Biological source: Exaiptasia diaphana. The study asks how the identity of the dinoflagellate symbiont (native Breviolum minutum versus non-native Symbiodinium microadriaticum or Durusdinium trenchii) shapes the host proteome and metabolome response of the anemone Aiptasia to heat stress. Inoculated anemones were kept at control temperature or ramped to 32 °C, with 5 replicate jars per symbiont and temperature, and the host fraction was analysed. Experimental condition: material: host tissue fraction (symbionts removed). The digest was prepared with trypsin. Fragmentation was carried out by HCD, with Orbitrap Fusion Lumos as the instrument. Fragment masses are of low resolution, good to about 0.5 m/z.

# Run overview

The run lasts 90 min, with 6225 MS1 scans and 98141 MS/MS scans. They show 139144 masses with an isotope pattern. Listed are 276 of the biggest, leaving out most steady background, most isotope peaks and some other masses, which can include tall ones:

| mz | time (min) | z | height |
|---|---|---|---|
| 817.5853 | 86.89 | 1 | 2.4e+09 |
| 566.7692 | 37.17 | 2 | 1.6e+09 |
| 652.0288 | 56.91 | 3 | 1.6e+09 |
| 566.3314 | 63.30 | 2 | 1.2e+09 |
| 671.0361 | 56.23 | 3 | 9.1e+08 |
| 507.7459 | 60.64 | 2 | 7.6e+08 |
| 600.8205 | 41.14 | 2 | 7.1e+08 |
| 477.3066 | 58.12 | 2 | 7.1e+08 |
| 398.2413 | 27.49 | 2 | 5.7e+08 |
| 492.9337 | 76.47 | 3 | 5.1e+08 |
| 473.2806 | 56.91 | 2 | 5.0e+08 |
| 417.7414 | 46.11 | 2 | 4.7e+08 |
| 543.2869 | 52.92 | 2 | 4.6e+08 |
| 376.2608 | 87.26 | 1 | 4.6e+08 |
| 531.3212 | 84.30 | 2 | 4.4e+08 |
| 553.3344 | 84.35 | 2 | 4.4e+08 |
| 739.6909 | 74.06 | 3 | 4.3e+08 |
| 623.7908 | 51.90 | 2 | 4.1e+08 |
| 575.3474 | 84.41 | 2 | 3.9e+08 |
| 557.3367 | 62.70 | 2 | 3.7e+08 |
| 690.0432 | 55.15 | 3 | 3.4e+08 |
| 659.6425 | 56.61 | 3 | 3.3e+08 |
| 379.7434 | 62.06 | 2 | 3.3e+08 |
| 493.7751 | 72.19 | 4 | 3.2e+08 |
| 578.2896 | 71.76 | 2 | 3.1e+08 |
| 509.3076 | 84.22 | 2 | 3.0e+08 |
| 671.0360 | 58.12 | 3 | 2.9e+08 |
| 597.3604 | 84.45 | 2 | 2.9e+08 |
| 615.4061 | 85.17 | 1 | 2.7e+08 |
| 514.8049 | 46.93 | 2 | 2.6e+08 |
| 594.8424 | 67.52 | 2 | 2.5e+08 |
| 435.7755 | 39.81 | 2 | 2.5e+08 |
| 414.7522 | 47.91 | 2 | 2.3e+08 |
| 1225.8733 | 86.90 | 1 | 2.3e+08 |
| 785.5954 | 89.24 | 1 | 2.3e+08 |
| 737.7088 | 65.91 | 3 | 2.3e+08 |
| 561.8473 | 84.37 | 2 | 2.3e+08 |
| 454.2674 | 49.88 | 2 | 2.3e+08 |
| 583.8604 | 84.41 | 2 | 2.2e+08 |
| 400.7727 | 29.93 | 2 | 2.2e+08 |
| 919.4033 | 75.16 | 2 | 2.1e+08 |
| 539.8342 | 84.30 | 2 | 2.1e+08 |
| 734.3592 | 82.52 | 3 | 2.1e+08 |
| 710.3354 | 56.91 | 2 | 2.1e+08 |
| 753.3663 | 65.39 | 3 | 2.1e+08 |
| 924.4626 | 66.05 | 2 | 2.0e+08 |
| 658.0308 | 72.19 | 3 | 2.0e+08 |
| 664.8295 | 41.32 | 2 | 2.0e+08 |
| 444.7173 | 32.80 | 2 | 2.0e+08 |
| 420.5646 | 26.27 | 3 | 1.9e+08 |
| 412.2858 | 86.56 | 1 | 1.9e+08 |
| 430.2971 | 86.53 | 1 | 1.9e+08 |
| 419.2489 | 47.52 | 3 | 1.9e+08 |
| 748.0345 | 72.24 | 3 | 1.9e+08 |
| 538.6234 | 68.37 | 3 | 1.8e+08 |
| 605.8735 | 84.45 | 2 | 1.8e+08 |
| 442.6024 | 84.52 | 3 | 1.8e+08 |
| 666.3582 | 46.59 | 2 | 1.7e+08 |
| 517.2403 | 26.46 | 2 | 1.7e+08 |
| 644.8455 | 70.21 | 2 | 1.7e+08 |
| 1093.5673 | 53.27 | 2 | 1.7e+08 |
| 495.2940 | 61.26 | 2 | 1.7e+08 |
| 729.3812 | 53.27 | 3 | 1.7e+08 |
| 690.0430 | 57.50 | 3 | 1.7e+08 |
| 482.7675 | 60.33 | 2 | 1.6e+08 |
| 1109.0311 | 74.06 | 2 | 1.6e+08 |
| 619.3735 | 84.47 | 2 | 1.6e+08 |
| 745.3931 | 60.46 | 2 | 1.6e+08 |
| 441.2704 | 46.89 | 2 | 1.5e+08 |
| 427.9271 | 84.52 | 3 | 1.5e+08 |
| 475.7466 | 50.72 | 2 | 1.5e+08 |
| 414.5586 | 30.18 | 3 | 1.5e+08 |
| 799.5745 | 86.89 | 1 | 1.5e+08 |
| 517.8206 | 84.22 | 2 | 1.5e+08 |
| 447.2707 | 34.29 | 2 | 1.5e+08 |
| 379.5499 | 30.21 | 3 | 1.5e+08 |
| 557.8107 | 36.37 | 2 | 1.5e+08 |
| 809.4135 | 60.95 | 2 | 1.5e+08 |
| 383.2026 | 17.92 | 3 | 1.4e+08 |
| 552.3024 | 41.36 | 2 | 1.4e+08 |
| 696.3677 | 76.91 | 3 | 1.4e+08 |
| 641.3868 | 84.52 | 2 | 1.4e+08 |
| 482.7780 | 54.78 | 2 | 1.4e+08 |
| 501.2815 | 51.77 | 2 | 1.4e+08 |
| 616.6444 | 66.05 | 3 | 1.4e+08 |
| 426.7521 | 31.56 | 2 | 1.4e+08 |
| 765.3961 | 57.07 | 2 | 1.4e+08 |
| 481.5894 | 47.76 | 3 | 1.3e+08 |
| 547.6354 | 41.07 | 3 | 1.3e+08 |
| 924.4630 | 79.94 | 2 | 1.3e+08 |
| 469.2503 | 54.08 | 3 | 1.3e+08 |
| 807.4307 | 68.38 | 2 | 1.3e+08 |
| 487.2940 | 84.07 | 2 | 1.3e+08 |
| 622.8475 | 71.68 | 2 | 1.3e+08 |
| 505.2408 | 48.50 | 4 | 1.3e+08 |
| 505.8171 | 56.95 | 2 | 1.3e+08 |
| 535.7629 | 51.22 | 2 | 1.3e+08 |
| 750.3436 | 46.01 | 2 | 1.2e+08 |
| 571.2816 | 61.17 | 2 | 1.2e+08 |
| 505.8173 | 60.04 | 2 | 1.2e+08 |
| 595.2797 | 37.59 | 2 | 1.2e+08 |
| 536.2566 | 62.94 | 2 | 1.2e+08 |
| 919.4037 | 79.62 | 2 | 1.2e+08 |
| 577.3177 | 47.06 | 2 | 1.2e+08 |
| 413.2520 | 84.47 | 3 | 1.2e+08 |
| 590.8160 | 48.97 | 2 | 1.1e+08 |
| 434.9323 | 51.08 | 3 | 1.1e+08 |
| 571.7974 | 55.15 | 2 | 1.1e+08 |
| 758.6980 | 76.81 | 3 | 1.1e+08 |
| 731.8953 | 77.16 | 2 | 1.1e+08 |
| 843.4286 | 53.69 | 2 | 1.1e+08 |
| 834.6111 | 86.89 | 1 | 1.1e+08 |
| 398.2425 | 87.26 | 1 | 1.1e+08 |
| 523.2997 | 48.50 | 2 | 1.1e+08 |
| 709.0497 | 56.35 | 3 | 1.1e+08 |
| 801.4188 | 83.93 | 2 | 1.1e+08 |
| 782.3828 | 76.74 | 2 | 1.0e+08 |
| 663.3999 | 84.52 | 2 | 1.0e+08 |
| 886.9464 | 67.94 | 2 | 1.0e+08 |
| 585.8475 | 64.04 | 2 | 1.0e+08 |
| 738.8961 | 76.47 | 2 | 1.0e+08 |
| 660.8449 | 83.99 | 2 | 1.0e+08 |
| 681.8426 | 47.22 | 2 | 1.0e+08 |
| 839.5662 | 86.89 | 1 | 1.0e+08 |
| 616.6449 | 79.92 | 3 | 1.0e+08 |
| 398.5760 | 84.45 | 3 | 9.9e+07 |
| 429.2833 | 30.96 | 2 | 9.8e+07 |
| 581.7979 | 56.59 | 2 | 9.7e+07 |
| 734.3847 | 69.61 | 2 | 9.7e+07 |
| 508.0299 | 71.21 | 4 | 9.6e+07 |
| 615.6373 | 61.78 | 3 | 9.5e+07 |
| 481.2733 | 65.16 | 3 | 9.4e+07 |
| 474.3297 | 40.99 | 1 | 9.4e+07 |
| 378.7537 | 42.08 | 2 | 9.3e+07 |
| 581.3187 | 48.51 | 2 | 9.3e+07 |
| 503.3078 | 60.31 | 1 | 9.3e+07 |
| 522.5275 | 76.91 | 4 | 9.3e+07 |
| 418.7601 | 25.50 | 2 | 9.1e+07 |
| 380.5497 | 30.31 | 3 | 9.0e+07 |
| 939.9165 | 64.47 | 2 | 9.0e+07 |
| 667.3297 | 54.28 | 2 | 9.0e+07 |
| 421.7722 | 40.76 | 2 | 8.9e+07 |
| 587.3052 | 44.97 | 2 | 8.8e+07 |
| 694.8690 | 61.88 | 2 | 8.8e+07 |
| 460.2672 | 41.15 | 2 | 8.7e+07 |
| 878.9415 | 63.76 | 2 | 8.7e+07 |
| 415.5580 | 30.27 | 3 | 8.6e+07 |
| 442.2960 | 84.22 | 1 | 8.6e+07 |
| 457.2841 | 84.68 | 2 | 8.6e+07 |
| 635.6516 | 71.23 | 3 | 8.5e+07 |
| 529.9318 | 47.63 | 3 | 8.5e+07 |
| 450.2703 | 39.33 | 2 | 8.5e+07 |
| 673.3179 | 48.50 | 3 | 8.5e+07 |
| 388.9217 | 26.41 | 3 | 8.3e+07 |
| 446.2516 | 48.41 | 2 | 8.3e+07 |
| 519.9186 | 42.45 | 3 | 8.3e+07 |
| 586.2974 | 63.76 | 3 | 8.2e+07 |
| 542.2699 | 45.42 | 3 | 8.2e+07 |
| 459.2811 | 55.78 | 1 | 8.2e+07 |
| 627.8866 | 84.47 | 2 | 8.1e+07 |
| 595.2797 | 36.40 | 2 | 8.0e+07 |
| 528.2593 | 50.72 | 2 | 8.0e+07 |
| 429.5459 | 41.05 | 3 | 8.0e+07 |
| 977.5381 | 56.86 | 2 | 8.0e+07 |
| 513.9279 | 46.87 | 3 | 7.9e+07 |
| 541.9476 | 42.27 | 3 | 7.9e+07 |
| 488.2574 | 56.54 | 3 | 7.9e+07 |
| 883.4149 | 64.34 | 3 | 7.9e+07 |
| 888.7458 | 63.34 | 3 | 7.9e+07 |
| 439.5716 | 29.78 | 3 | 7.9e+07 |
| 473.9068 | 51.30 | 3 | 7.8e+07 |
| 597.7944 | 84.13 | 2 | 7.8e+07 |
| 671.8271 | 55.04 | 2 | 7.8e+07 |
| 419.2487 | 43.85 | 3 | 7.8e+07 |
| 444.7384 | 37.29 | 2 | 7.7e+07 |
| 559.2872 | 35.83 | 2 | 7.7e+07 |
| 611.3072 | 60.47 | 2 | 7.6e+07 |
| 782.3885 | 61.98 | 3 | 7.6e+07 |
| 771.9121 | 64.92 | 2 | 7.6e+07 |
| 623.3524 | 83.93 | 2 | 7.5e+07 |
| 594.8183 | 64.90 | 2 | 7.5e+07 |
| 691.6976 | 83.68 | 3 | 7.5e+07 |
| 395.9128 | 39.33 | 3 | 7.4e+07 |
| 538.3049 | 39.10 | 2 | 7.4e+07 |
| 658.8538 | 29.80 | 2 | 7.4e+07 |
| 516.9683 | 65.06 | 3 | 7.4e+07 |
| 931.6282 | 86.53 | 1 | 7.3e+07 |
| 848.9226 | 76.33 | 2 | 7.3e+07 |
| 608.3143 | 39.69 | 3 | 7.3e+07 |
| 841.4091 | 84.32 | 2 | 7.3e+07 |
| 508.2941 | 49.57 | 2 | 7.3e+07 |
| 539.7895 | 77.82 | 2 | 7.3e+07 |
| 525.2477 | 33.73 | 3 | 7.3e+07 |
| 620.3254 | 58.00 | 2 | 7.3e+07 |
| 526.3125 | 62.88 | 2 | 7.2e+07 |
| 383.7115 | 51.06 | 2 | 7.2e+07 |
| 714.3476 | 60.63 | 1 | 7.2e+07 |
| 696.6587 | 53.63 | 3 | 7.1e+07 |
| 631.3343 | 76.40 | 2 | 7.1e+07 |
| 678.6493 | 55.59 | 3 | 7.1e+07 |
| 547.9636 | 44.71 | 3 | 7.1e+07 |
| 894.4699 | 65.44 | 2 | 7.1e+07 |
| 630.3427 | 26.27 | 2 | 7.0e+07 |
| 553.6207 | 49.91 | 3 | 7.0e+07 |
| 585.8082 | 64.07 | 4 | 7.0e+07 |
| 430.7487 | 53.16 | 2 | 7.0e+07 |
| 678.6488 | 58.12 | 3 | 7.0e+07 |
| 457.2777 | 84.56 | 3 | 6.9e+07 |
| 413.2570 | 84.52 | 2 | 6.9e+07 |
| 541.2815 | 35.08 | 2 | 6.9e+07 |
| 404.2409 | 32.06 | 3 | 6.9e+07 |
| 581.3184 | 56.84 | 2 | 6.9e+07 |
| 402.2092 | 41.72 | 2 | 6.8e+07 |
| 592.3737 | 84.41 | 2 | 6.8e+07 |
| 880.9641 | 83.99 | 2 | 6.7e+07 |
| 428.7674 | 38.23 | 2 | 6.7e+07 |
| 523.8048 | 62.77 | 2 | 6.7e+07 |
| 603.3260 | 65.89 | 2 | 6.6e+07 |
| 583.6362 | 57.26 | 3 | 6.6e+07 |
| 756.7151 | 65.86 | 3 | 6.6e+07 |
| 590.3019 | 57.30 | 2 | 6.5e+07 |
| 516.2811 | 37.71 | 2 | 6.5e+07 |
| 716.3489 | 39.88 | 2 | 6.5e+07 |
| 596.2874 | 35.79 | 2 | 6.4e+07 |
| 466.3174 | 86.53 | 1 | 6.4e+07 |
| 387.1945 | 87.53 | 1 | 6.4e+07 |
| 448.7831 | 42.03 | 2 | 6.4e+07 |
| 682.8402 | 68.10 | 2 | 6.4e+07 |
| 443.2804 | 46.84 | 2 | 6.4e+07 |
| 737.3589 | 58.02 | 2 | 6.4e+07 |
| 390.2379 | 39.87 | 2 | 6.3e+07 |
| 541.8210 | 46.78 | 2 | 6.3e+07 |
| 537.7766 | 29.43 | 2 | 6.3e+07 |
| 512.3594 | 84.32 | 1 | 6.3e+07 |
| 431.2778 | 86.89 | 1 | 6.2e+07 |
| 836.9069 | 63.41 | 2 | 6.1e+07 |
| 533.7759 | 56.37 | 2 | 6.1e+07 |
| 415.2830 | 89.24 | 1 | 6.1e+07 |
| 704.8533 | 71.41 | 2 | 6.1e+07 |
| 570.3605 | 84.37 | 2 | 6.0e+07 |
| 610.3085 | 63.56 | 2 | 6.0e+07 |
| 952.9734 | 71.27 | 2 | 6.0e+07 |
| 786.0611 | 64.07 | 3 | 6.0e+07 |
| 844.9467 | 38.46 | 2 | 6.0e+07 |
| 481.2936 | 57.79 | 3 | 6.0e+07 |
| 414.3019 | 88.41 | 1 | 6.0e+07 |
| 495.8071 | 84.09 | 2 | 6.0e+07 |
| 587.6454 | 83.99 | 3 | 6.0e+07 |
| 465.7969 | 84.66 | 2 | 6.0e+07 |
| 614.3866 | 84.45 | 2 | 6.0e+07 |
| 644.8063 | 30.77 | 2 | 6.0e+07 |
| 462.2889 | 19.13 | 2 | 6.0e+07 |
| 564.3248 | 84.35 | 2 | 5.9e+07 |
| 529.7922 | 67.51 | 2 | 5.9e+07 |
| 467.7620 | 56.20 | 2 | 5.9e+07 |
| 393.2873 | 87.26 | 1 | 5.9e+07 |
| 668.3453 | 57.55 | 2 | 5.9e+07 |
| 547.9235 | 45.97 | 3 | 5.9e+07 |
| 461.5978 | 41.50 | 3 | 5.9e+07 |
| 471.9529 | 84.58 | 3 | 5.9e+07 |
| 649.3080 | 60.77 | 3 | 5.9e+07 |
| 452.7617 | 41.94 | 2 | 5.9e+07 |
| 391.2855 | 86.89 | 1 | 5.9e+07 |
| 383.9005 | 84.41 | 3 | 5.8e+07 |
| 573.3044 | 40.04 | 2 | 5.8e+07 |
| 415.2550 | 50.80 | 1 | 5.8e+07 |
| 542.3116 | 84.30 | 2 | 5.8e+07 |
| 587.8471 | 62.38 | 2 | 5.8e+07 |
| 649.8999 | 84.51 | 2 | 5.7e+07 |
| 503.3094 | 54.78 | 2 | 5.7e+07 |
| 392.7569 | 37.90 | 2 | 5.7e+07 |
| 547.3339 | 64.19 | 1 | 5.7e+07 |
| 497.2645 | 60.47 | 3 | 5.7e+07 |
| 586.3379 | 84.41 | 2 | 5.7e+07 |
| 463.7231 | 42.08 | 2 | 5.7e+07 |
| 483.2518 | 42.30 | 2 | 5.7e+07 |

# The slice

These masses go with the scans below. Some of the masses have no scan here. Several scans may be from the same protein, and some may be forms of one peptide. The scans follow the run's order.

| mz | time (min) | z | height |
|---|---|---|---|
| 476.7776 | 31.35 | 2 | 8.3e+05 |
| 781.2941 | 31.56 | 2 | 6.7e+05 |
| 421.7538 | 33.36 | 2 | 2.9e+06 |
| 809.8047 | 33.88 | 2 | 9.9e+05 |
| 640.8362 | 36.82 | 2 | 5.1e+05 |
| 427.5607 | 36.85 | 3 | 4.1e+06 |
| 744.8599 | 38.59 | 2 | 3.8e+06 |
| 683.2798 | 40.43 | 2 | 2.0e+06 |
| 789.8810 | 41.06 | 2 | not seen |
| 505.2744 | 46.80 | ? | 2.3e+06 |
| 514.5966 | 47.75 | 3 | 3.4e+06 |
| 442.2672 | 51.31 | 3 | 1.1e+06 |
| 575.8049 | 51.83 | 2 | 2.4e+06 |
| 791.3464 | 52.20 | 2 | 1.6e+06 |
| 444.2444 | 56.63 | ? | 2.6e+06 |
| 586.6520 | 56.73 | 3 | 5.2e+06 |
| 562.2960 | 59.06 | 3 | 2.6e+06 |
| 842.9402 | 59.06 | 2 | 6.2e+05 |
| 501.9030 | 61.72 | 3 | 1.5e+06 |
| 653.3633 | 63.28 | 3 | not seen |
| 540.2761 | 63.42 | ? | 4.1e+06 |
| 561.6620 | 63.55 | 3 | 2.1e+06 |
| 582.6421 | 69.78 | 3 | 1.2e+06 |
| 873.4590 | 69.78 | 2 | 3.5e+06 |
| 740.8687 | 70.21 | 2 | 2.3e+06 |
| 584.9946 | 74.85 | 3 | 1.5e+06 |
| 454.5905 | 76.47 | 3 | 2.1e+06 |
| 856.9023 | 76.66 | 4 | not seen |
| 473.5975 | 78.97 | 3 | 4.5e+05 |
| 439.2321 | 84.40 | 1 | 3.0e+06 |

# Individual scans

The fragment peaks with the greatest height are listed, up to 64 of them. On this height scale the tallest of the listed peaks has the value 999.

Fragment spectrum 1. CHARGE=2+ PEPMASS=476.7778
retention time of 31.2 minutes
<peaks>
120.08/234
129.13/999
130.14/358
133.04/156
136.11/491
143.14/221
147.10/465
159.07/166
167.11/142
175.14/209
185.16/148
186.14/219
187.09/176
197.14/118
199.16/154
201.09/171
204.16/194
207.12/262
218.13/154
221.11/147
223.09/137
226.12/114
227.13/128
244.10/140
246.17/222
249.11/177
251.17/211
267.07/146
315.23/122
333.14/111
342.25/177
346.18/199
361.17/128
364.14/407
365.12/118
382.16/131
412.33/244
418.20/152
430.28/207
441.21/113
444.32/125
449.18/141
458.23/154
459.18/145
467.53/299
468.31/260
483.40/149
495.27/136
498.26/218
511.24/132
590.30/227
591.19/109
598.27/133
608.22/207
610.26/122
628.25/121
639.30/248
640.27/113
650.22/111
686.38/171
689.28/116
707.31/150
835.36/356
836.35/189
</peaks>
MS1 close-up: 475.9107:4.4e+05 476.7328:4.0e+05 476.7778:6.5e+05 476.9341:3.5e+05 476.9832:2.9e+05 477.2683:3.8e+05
Best match: EHDILVVK (high)
Labelled peaks: 129.13: y1-H2O, 147.10: y1, 364.14: b3-H2O, 590.30: b5-H2O, 246.17: y2, 608.22: b5, 249.11: b2-H2O, 686.38: y6, 458.23: y4, 707.31: b6, 267.07: b2, 495.27: b4, 382.16: b3, 365.12: b3-H2O isotope, 689.28: b6-H2O, 591.19: b5-H2O isotope

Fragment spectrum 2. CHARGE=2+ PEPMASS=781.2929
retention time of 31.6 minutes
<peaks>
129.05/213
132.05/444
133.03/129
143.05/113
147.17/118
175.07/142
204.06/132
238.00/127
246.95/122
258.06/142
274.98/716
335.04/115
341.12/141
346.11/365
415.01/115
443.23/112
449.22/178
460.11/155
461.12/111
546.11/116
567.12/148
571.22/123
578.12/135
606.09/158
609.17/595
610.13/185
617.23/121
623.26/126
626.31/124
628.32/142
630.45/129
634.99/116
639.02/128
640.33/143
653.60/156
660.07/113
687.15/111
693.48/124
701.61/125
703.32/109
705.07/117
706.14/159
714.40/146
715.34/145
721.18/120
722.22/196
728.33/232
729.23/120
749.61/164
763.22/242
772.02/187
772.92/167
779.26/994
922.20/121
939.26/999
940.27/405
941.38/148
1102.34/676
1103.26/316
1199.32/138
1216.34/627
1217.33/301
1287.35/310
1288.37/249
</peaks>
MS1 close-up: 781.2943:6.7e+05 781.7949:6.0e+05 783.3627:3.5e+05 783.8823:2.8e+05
Best match: NC[Carbamidomethyl]ANYC[Carbamidomethyl]GIC[Carbamidomethyl]NC[Carbamidomethyl]R (high)
Labelled peaks: 939.26: y7, 779.26: y6, 274.98: b2, 1102.34: y8, 1216.34: y9, 609.17: y4, 940.27: y7 isotope, 346.11: b3, 1103.26: y8 isotope, 1287.35: y10, 1217.33: y9 isotope, 1288.37: y10 isotope, 722.22: y5, 610.13: y4 isotope, 449.22: y3, 606.09: b5-NH3, 460.11: b4, 175.07: y1, 258.06: b2-NH3, 1199.32: y9-NH3 or a10, 623.26: b5, 246.95: a2, 335.04: y2

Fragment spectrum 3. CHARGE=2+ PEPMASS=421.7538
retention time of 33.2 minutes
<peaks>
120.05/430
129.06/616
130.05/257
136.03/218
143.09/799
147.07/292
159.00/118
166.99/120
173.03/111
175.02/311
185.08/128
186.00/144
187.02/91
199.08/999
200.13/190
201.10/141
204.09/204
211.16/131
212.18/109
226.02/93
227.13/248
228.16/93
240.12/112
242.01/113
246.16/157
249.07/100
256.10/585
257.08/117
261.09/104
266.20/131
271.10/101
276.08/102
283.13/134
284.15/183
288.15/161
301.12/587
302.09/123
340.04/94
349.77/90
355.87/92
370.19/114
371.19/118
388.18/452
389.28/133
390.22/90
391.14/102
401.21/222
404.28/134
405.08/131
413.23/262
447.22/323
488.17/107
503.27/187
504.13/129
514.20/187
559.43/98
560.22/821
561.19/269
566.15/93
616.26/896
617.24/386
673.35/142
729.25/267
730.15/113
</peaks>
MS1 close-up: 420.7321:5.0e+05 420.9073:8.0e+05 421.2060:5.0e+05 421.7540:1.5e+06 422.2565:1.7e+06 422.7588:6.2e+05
Best match: IILDSPGK (high)
Labelled peaks: 199.08: a2, 616.26: y6, 129.06: y1-H2O, 301.12: y3, 388.18: y4, 617.24: y6 isotope, 147.07: y1, 227.13: b2, 204.09: y2, 503.27: y5, 284.15: y3-NH3, 283.13: y3-H2O, 389.28: y4 isotope, 371.19: y4-NH3, 370.19: y4-H2O

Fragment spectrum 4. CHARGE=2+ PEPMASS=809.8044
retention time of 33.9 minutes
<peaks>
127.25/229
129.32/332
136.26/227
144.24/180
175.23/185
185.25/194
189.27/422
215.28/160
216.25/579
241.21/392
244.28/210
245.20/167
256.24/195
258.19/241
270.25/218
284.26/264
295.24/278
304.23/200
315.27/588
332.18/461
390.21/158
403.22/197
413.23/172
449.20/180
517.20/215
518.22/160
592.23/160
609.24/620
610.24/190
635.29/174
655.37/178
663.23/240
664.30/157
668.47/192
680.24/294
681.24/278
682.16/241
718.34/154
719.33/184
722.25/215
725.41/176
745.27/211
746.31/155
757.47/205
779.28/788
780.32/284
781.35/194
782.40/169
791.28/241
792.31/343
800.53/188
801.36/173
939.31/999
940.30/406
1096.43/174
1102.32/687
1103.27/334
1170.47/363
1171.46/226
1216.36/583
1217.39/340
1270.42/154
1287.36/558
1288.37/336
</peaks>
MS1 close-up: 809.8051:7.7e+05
Relative to scan 2, this peptide measures about 57.02 Da heavier. Recurring here: that scan's y3, y4, y5, y6, y7, y8, y9 and y10. Moved by the same mass: scan 2's b2 to 332.18, b3 to 403.22, b4 to 517.20, b5 to 680.24.
Best match: [Carbamidomethyl]-NC[Carbamidomethyl]ANYC[Carbamidomethyl]GIC[Carbamidomethyl]NC[Carbamidomethyl]R (fairly high)
Labelled peaks: 939.31: y7, 779.28: y6, 1102.32: y8, 609.24: y4, 1216.36: y9, 1287.36: y10, 332.18: b2, 940.30: y7 isotope, 1170.47: b9, 1217.39: y9 isotope, 1288.37: y10 isotope, 1103.27: y8 isotope, 680.24: b5, 780.32: y6 isotope, 663.23: b5-NH3, 136.26: imm. Y, 1171.46: b9 isotope, 722.25: y5, 517.20: b4, 304.23: a2, 403.22: b3, 610.24: y4 isotope, 175.23: y1, 449.20: y3, 592.23: y4-NH3, 390.21: y6 2+, 1270.42: y10-NH3

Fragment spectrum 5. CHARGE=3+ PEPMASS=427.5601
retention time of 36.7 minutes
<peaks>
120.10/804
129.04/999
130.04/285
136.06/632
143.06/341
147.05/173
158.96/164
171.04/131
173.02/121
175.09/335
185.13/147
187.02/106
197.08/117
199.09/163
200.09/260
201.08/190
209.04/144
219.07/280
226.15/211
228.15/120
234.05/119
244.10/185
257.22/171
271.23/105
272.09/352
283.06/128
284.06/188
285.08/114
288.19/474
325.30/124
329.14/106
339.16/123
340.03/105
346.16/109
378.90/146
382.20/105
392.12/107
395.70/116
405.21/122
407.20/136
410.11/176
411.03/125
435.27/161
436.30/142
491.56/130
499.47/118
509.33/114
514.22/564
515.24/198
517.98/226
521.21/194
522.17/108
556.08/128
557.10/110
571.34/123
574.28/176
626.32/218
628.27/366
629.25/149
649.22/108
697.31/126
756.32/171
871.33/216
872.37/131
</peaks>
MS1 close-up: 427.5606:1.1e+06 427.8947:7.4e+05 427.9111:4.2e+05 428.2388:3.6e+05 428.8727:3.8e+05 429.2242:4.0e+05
Best match: VFYDKNPELR (high)
Labelled peaks: 120.10: imm. F, 136.06: imm. Y, 514.22: y4, 288.19: y2, 628.27: y5, 175.09: y1, 219.07: a2, 517.98: y8 2+, 871.33: y7, 515.24: y4 isotope, 410.11: b3, 756.32: y6, 629.25: y5 isotope, 378.90: y6 2+, 872.37: y7 isotope, 392.12: b3-H2O

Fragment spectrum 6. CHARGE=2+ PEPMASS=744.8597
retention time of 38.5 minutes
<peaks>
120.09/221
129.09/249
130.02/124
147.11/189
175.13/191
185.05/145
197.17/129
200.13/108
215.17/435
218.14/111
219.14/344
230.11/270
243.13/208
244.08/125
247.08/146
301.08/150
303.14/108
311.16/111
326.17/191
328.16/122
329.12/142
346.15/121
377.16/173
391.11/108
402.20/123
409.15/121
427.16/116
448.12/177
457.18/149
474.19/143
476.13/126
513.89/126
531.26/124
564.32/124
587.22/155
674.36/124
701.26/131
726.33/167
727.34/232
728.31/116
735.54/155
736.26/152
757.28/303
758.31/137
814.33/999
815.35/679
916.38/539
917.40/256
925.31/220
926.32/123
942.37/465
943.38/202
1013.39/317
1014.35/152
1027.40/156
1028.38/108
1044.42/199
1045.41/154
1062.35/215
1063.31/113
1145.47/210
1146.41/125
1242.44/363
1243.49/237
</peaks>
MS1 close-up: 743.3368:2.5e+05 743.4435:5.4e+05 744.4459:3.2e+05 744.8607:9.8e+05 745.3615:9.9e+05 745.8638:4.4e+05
Best match: QGAAVC[Carbamidomethyl]DLGAENGVK (high)
Labelled peaks: 129.09: y1-H2O, 925.31: b10-H2O, 1062.35: y10, 1044.42: y10-H2O or a11, 147.11: y1, 587.22: b6, 674.36: y7, 926.32: b10-H2O isotope, 328.16: b4, 409.15: b5-H2O, 427.16: b5, 1063.31: y10 isotope, 311.16: b4-NH3, 303.14: y3

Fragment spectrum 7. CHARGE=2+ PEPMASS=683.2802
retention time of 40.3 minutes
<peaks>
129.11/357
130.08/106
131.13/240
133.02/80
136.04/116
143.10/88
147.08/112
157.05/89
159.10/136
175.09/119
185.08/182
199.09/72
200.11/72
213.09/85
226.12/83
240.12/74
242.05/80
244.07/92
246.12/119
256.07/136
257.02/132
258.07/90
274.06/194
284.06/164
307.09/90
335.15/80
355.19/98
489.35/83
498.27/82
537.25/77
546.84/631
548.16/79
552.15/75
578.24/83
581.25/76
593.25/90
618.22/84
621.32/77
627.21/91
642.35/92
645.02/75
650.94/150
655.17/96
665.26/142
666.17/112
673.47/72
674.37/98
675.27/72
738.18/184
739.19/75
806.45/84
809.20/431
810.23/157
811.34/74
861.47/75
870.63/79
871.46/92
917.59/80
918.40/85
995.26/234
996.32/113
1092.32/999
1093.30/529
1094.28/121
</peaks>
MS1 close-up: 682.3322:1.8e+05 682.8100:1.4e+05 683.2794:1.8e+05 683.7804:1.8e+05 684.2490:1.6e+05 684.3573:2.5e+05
Best match: IC[Carbamidomethyl]PWAC[Carbamidomethyl]NEC[Carbamidomethyl]R (high)
Labelled peaks: 1092.32: y8, 546.84: y8 2+, 1093.30: y8 isotope, 809.20: y6, 995.26: y7, 274.06: b2, 738.18: y5, 810.23: y6 isotope, 256.07: b2-H2O, 159.10: imm. W, 246.12: a2, 175.09: y1, 996.32: y7 isotope, 674.37: precursor-H2O 2+, 157.05: y1-H2O, 578.24: y4, 498.27: y7 2+, 335.15: y2, 739.19: y5 isotope

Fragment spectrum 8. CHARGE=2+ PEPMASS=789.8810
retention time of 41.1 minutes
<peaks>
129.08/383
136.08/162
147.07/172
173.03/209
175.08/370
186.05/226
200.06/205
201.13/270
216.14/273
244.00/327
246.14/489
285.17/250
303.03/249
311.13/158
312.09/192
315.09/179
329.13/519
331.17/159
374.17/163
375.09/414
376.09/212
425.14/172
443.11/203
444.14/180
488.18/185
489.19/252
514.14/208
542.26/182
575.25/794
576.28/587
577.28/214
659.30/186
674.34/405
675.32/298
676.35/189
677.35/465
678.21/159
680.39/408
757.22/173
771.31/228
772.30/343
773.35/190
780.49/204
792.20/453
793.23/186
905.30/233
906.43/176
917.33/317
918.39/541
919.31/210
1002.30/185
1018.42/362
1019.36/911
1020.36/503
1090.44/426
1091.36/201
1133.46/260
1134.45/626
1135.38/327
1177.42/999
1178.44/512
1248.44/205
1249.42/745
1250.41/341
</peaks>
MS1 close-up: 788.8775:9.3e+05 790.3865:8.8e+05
Best match: STNVSANIDYGQPGR (high)
Labelled peaks: 1177.42: y11, 1019.36: y9, 329.13: y3, 1178.44: y11 isotope, 1020.36: y9 isotope, 677.35: y6, 792.20: y7, 1090.44: y10, 674.34: b7, 175.08: y1, 489.19: b5, 285.17: b3-H2O, 303.03: b3, 905.30: y8, 514.14: y5, 1091.36: y10 isotope, 312.09: y3-NH3, 793.23: y7 isotope, 659.30: y6-H2O, 1002.30: y9-NH3, 542.26: b6-H2O, 374.17: a4, 136.08: imm. Y, 678.21: y6 isotope, 311.13: y3-H2O

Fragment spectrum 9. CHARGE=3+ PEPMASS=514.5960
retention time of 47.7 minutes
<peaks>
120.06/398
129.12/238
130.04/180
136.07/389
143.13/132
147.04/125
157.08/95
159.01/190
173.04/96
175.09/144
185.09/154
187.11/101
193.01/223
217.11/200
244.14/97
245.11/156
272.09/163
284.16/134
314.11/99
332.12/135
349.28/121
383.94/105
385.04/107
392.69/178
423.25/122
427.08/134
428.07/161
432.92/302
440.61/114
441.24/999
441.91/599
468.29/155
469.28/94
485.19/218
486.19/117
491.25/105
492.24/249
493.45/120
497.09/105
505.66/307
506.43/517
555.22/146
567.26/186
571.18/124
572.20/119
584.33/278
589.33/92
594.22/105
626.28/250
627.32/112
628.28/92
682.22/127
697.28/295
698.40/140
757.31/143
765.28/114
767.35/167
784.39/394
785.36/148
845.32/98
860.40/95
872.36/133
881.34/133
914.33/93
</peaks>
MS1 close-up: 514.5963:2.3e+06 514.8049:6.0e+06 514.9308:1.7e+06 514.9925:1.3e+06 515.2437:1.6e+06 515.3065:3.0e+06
Best match: APDGNGGLYAALSAHK (fairly high)
Labelled peaks: 441.91: y4, 136.07: imm. Y, 697.28: y7, 626.28: y6, 555.22: y5, 284.16: y2 or b3, 682.22: b8, 147.04: y1, 423.25: b9 2+, 349.28: y7 2+, 627.32: y6 isotope, 594.22: b13 2+, 845.32: b9, 860.40: y8

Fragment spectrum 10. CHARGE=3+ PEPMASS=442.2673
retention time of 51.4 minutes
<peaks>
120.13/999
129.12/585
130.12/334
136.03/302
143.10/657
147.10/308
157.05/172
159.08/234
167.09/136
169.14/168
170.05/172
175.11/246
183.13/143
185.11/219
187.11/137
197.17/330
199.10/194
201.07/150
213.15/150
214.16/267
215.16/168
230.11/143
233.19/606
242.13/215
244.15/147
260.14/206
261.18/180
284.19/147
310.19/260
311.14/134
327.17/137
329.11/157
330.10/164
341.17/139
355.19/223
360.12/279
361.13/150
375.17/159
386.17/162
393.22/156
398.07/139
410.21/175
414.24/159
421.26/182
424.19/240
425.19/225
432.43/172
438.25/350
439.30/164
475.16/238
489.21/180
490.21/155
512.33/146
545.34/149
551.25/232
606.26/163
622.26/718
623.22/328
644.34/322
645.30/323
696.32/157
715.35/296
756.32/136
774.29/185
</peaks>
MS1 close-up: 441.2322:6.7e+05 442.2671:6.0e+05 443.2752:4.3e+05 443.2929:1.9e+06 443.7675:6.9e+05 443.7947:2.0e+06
Best match: KLPVIEGVNDIK (high)
Labelled peaks: 129.12: y1-H2O, 438.25: b4, 645.30: y6, 147.10: y1, 214.16: a2, 551.25: b5, 242.13: b2 or y2-H2O, 260.14: y2, 774.29: y7, 421.26: b4-NH3, 489.21: y4, 170.05: b3 2+, 375.17: y3

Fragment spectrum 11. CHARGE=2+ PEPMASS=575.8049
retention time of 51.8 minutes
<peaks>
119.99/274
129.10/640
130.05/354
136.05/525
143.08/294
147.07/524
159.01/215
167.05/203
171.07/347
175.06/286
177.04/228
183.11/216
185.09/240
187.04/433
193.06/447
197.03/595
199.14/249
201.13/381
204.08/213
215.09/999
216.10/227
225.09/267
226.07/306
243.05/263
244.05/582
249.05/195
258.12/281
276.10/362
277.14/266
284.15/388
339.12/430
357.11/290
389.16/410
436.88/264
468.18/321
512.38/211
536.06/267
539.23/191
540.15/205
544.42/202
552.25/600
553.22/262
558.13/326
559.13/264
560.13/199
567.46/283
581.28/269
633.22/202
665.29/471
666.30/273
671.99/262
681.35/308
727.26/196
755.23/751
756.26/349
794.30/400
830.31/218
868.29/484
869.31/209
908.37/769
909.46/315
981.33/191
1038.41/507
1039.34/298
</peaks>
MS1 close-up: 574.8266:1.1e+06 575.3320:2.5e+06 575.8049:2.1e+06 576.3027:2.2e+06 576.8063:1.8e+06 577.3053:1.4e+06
Best match: ELNELYLEK (high)
Labelled peaks: 215.09: a2, 908.37: y7, 129.10: y1-H2O, 552.25: y4, 136.05: imm. Y, 147.07: y1, 665.29: y5, 339.12: b3-H2O, 389.16: y3, 794.30: y6, 276.10: y2, 468.18: b4-H2O, 909.46: y7 isotope, 357.11: b3, 258.12: y2-H2O, 581.28: b5-H2O, 225.09: b2-H2O, 243.05: b2, 553.22: y4 isotope

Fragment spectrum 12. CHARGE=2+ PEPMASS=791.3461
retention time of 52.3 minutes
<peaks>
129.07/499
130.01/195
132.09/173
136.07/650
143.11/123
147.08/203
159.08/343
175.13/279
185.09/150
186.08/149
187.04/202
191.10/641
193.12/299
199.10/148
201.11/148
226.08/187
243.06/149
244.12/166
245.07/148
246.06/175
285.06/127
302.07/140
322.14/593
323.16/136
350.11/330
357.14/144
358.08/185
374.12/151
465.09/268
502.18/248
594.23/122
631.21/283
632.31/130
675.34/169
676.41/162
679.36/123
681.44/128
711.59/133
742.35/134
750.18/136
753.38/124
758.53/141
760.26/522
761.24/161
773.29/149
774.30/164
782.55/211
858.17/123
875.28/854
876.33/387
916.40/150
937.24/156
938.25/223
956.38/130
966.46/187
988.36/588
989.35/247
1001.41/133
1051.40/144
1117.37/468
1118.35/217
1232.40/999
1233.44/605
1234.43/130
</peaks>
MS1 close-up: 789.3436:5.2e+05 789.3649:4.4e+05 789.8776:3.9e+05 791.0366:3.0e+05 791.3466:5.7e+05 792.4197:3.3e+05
Best match: YWDELDEEQQAR (high)
Labelled peaks: 1232.40: y10, 875.28: y7, 1233.44: y10 isotope, 322.14: a2, 988.36: y8, 760.26: y6, 1117.37: y9, 876.33: y7 isotope, 159.08: imm. W, 350.11: b2, 631.21: y5, 175.13: y1, 465.09: b3, 502.18: y4, 989.35: y8 isotope, 1118.35: y9 isotope, 246.06: y2, 761.24: y6 isotope, 374.12: y3, 357.14: y3-NH3, 632.31: y5 isotope, 594.23: b4

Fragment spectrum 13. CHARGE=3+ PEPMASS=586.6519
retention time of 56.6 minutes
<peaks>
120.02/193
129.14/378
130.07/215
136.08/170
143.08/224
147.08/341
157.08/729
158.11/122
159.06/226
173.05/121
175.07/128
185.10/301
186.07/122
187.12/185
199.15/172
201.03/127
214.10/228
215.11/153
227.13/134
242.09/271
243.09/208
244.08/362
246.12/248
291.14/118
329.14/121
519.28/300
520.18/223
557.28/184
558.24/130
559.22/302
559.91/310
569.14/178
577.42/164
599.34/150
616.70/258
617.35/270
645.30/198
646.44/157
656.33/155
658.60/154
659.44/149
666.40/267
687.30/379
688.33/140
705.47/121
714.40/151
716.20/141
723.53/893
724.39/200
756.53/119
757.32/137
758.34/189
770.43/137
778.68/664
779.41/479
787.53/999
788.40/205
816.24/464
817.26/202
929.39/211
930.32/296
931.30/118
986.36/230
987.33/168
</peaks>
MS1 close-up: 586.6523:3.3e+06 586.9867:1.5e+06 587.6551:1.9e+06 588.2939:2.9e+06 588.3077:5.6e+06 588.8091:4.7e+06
Best match: ALQNVDC[Carbamidomethyl]RPFPTLVK (high)
Labelled peaks: 787.53: y13 2+, 723.53: y12 2+, 157.08: a2, 129.14: y1-H2O, 147.08: y1, 559.22: y9 2+, 185.10: b2, 666.40: y11 2+, 616.70: y10 2+, 246.12: y2, 120.02: imm. F, 557.28: y5, 757.32: b13 2+

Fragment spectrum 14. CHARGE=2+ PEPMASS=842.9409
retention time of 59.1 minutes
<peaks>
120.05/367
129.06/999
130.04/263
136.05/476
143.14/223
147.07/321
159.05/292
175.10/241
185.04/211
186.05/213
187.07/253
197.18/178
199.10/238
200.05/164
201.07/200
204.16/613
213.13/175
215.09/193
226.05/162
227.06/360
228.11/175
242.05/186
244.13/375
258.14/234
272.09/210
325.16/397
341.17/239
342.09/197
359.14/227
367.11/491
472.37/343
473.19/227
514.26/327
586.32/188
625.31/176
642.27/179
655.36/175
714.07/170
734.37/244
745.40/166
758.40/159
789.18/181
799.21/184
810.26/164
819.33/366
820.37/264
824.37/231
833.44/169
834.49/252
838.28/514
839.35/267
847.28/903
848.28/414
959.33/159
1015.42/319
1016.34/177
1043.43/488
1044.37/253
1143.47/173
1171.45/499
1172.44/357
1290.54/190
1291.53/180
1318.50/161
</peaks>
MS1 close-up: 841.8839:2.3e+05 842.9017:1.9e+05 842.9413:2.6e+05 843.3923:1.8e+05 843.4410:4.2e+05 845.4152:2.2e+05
Best match: SRPEYTIPVQFYGK (high)
Labelled peaks: 129.06: y1-H2O, 847.28: b7, 204.16: y2, 838.28: y7, 1171.45: b10, 367.11: y3, 1043.43: b9, 136.05: imm. Y, 848.28: b7 isotope, 244.13: b2, 120.05: imm. F, 227.06: b2-NH3, 1172.44: b10 isotope, 514.26: y4, 147.07: y1, 839.35: y7 isotope, 187.07: y2-NH3, 1044.37: b9 isotope, 734.37: b6, 341.17: b3, 186.05: y2-H2O, 586.32: b10 2+, 642.27: y5, 625.31: y5-NH3, 226.05: b2-H2O, 1318.50: b11

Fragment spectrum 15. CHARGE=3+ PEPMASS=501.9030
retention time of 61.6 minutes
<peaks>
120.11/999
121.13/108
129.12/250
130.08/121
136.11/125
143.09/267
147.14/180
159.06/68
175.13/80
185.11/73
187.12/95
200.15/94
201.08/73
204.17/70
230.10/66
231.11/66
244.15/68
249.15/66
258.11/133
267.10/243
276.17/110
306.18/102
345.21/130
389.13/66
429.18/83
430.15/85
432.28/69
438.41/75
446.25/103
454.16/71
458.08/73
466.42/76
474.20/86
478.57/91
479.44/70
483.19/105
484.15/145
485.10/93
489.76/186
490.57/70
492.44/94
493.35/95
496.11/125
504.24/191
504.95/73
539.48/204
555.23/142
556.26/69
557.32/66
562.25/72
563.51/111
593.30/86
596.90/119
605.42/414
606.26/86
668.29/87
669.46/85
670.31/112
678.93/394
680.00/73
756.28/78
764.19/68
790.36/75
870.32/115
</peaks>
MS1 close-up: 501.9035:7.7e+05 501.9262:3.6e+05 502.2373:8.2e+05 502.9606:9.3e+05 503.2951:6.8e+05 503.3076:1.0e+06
Best match: FFSDHNYFGLEK (high)
Labelled peaks: 120.11: imm. F, 605.42: y10 2+, 678.93: y11 2+, 129.12: y1-H2O, 267.10: a2, 504.24: y8 2+, 147.14: y1, 258.11: y2-H2O, 496.11: precursor-H2O 3+, 136.11: imm. Y, 870.32: y7, 276.17: y2, 446.25: y4, 593.30: y5, 429.18: y4-NH3, 756.28: y6, 389.13: y3

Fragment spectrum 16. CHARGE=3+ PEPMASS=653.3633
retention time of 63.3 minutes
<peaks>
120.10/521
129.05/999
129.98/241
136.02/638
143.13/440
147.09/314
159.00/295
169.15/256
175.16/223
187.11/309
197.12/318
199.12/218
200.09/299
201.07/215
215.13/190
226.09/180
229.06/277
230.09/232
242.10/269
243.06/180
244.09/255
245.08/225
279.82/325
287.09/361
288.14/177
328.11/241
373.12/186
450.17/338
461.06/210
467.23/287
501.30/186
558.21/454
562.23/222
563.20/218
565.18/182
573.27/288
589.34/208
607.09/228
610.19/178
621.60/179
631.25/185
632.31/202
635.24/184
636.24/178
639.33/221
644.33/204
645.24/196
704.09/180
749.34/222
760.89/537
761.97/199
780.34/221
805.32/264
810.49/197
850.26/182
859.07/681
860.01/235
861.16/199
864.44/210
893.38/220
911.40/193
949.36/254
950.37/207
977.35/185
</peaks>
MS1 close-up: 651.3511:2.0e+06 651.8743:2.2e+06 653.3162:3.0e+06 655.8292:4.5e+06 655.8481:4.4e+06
Best match: KLPVIEGVNDIKESFNR (fairly high)
Labelled peaks: 859.07: y15 2+, 760.89: y13 2+, 120.10: imm. F, 573.27: y15 3+, 242.10: b2, 175.16: y1, 562.23: y9 2+, 780.34: y6, 893.38: y7, 810.49: y14 2+, 635.24: y5-NH3

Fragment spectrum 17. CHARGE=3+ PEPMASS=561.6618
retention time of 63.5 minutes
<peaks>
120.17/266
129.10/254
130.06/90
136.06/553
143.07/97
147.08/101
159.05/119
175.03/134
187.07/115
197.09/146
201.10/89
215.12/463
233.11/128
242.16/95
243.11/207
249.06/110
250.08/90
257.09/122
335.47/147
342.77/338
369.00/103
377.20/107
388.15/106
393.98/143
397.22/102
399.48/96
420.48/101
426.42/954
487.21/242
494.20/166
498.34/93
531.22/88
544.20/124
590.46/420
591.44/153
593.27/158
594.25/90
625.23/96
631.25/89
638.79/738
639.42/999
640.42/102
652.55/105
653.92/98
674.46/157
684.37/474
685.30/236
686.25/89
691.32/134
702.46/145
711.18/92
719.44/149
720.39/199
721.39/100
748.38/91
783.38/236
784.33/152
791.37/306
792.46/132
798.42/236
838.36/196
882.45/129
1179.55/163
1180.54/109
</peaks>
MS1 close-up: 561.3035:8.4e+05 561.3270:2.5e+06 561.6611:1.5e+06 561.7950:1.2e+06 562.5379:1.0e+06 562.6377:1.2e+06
Best match: EIYPPSLVVPNGLKR isolated at M+1 (high)
Labelled peaks: 426.42: y12 3+, 638.79: y12 2+, 136.06: imm. Y, 684.37: y6, 215.12: a2, 590.46: y11 2+, 342.77: y6 2+, 685.30: y6 isotope, 783.38: y7, 243.11: b2, 720.39: y13 2+, 1179.55: y11, 784.33: y7 isotope, 393.98: y11 3+, 175.03: y1, 882.45: y8, 1180.54: y11 isotope, 388.15: b3-H2O or y11-H2O 3+, 498.34: y9 2+

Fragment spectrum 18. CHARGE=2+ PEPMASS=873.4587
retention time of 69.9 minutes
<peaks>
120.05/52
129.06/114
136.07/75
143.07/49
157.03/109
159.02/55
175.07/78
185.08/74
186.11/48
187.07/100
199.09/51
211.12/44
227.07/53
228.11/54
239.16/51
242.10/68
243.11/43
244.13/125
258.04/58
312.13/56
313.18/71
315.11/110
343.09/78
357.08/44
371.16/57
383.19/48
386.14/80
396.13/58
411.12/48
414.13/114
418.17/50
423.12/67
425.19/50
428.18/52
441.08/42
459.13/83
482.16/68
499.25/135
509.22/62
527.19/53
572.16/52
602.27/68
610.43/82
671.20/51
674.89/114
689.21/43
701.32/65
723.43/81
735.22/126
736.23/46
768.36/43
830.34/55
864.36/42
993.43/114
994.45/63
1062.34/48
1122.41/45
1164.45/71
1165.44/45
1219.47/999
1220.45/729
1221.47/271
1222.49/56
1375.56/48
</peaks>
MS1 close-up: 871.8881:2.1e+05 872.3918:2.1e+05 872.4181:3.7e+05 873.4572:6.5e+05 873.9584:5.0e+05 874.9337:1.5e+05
Best match: AIGEGVPEYEVALAATR (high)
Labelled peaks: 1219.47: y11, 1220.45: y11 isotope, 499.25: a6, 735.22: b8-H2O, 993.43: y9, 157.03: a2 or y1-H2O, 610.43: y11 2+, 343.09: a4, 175.07: y1, 136.07: imm. Y, 185.08: b2, 602.27: y6, 242.10: b3, 701.32: y7, 994.45: y9 isotope, 509.22: b6-H2O, 258.04: y2-H2O, 371.16: b4, 830.34: y8, 527.19: b6, 428.18: b5, 418.17: y4, 1375.56: y13, 411.12: b5-NH3, 736.23: b8-H2O isotope, 1122.41: y10, 864.36: precursor-H2O 2+

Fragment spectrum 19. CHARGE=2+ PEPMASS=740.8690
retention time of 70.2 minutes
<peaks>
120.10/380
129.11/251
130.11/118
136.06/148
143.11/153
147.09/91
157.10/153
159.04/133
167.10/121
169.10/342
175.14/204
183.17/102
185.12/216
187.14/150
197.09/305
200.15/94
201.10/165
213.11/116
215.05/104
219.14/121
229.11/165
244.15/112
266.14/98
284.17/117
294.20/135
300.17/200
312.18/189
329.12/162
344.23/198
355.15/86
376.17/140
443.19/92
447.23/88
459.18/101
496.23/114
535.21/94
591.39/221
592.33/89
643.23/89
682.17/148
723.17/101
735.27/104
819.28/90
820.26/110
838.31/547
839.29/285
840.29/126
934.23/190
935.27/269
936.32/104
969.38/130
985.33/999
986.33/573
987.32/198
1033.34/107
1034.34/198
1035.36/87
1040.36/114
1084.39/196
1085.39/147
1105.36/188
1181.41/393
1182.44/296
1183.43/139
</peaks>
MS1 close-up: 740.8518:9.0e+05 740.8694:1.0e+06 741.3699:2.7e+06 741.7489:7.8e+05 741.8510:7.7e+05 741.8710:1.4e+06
Best match: LADPVFVGFC[Carbamidomethyl]AER (high)
Labelled peaks: 985.33: y8, 986.33: y8 isotope, 838.31: y7, 1181.41: y10, 120.10: imm. F, 1182.44: y10 isotope, 839.29: y7 isotope, 591.39: y10 2+, 185.12: b2, 175.14: y1, 300.17: b3, 1084.39: y9, 157.10: a2 or y1-H2O, 682.17: y5, 1085.39: y9 isotope, 167.10: b2-H2O, 496.23: b5, 535.21: y4, 643.23: b6

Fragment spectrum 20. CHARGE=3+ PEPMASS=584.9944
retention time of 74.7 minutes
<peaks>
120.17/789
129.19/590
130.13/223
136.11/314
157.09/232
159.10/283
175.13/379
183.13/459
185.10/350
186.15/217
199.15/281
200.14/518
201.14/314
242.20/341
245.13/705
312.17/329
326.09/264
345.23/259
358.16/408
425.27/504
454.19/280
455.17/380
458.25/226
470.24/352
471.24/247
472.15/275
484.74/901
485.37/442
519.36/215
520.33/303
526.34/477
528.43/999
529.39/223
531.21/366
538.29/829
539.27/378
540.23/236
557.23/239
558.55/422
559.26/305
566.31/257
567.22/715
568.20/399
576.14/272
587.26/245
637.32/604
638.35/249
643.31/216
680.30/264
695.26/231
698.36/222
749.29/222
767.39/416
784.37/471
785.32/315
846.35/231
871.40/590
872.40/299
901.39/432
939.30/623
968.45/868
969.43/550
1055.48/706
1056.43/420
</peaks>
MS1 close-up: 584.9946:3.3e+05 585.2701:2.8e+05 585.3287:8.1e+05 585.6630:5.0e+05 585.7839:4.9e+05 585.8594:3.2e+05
Best match: QVDELISPSFVILHR (high)
Labelled peaks: 528.43: y9 2+, 484.74: y8 2+, 968.45: y8, 538.29: y4, 120.17: imm. F, 567.22: b5-H2O, 1055.48: y9, 637.32: y5, 871.40: y7, 200.14: a2, 425.27: y3, 784.37: y6, 485.37: b9 2+, 558.55: b10 2+, 1056.43: y9 isotope, 175.13: y1, 539.27: y4 isotope, 312.17: y2, 872.40: y7 isotope, 454.19: b4-H2O, 472.15: b4, 680.30: b6-H2O, 326.09: b3-NH3, 638.35: y5 isotope, 557.23: a5, 698.36: b6, 519.36: y9-H2O 2+

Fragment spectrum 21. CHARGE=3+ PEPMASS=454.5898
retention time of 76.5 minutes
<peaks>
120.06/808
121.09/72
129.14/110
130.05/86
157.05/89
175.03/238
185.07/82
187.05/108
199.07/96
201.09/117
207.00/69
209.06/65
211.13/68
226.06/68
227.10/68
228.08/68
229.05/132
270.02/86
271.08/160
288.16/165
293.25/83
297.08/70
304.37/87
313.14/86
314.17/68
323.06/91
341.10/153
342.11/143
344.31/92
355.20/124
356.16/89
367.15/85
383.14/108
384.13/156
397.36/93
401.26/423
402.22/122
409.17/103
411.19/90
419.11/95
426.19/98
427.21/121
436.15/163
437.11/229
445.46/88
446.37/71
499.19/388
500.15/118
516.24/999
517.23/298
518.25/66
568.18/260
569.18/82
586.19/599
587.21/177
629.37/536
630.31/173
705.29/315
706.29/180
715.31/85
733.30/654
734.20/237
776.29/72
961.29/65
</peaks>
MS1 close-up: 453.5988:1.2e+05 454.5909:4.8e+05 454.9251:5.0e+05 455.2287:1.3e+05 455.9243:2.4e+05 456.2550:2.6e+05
Best match: RNLDSFLDLIR (high)
Labelled peaks: 516.24: y4, 120.06: imm. F, 733.30: b6, 586.19: b5, 629.37: y5, 401.26: y3, 499.19: b4, 517.23: y4 isotope, 568.18: b5-H2O, 175.03: y1, 734.20: b6 isotope, 587.21: b5 isotope, 630.31: y5 isotope, 288.16: y2, 271.08: b2, 384.13: b3, 402.22: y3 isotope, 500.15: b4 isotope, 201.09: y3 2+, 129.14: a1, 157.05: y1-H2O, 715.31: b6-H2O, 367.15: b6 2+ or b3-NH3, 569.18: b5-H2O isotope, 776.29: y6

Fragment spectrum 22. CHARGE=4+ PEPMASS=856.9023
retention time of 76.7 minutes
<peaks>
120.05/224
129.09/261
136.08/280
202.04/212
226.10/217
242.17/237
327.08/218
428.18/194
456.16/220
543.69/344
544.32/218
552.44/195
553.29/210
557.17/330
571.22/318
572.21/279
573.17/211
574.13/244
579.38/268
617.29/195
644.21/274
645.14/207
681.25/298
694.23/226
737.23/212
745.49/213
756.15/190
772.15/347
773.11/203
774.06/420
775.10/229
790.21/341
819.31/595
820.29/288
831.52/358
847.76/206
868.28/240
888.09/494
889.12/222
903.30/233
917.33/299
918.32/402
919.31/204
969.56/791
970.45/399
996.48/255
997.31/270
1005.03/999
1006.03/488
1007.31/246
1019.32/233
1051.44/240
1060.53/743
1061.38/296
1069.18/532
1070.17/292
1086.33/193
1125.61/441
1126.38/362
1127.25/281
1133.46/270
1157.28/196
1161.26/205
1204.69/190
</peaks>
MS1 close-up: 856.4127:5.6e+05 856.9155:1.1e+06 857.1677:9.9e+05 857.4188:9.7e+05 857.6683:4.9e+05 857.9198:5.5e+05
Best match: not identified

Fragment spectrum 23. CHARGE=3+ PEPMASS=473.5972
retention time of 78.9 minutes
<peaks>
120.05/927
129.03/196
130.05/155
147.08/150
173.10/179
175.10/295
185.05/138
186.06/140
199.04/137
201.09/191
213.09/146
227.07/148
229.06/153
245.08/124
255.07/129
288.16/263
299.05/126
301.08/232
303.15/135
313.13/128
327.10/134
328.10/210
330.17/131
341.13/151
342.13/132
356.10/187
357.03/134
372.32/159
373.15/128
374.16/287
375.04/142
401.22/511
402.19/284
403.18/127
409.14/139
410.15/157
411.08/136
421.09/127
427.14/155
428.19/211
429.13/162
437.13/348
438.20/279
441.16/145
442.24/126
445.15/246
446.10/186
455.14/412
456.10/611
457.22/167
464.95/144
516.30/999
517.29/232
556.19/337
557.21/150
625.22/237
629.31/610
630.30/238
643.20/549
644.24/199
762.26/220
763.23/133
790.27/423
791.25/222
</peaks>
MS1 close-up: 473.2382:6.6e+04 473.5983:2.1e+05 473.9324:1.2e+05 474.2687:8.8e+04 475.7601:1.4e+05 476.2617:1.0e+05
Best match: unassigned

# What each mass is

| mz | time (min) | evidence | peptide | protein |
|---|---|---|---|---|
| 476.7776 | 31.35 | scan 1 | EHDILVVK | Creatinase (A0A913YJE0) |
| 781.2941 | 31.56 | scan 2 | NC[Carbamidomethyl]ANYC[Carbamidomethyl]GIC[Carbamidomethyl]NC[Carbamidomethyl]R | ShKT domain-containing protein (A0A913XNP8) |
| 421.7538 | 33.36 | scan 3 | IILDSPGK | UDP-N-acetylglucosamine diphosphorylase (A0A913XAS3) |
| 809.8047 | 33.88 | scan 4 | [Carbamidomethyl]-NC[Carbamidomethyl]ANYC[Carbamidomethyl]GIC[Carbamidomethyl]NC[Carbamidomethyl]R | ShKT domain-containing protein (A0A913XNP8) |
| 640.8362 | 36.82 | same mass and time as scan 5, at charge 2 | VFYDKNPELR | Alpha-1,4 glucan phosphorylase (A0A913WUM0) |
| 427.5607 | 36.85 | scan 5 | VFYDKNPELR | Alpha-1,4 glucan phosphorylase (A0A913WUM0) |
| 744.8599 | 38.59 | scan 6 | QGAAVC[Carbamidomethyl]DLGAENGVK | Creatinase (A0A913YJE0) |
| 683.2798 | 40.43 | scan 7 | IC[Carbamidomethyl]PWAC[Carbamidomethyl]NEC[Carbamidomethyl]R | ShKT domain-containing protein (A0A913XNP8) |
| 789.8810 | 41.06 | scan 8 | STNVSANIDYGQPGR | Creatinase (A0A913YJE0) |
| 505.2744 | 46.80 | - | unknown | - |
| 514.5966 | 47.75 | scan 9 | APDGNGGLYAALSAHK | UDP-N-acetylglucosamine diphosphorylase (A0A913XAS3) |
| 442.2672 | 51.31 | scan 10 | KLPVIEGVNDIK | Alpha-1,4 glucan phosphorylase (A0A913WUM0) |
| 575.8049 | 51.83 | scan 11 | ELNELYLEK | Creatinase (A0A913YJE0) |
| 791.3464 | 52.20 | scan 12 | YWDELDEEQQAR | UDP-N-acetylglucosamine diphosphorylase (A0A913XAS3) |
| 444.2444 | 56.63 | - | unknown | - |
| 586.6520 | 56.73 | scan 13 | ALQNVDC[Carbamidomethyl]RPFPTLVK | Platelet-derived growth factor (PDGF) family profile domain-containing protein (A0A913XFN8) |
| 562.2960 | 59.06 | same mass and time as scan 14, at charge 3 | SRPEYTIPVQFYGK | Alpha-1,4 glucan phosphorylase (A0A913WUM0) |
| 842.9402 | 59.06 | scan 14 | SRPEYTIPVQFYGK | Alpha-1,4 glucan phosphorylase (A0A913WUM0) |
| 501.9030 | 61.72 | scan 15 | FFSDHNYFGLEK | UDP-N-acetylglucosamine diphosphorylase (A0A913XAS3) |
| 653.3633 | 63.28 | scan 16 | KLPVIEGVNDIKESFNR | Alpha-1,4 glucan phosphorylase (A0A913WUM0) |
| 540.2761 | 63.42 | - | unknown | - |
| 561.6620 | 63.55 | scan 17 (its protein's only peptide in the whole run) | EIYPPSLVVPNGLKR isolated at M+1 | Amino acid transporter (A0A913XGW4) (rests on one peptide) |
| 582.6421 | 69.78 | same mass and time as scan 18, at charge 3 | AIGEGVPEYEVALAATR | Creatinase (A0A913YJE0) |
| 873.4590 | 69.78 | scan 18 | AIGEGVPEYEVALAATR | Creatinase (A0A913YJE0) |
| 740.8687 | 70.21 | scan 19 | LADPVFVGFC[Carbamidomethyl]AER | UDP-N-acetylglucosamine diphosphorylase (A0A913XAS3) |
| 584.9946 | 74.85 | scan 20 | QVDELISPSFVILHR | Platelet-derived growth factor (PDGF) family profile domain-containing protein (A0A913XFN8) |
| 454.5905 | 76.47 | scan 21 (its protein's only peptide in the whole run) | RNLDSFLDLIR | Amino acid transporter (A0A913XGW4) (rests on one peptide) |
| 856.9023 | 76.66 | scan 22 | unknown | - |
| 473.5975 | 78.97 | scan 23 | unknown | - |
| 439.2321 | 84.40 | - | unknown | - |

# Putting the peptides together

- Scans 1, 6, 8, 11 and 18: 5 peptides of Creatinase (A0A913YJE0). These scans cover residues 103-117, 196-227, 332-340 and 403-410 of its 431 residues.
- Scans 2, 4 and 7: 2 peptides of ShKT domain-containing protein (A0A913XNP8). These scans cover residues 123-134 and 188-197 of its 279 residues.
- Scans 3, 9, 12, 15 and 19: 5 peptides of UDP-N-acetylglucosamine diphosphorylase (A0A913XAS3). These scans cover residues 37-48, 192-203, 223-230, 234-249 and 274-286 of its 521 residues.
- Scans 5, 10, 14 and 16: 4 peptides of Alpha-1,4 glucan phosphorylase (A0A913WUM0). These scans cover residues 19-35, 195-208 and 734-743 of its 846 residues.
- Scans 13 and 20: 2 peptides of Platelet-derived growth factor (PDGF) family profile domain-containing protein (A0A913XFN8). These scans cover residues 75-89 and 96-110 of its 239 residues.
- Scans 17 and 21: 2 peptides of Amino acid transporter (A0A913XGW4). These scans cover residues 154-164 and 224-238 of its 531 residues.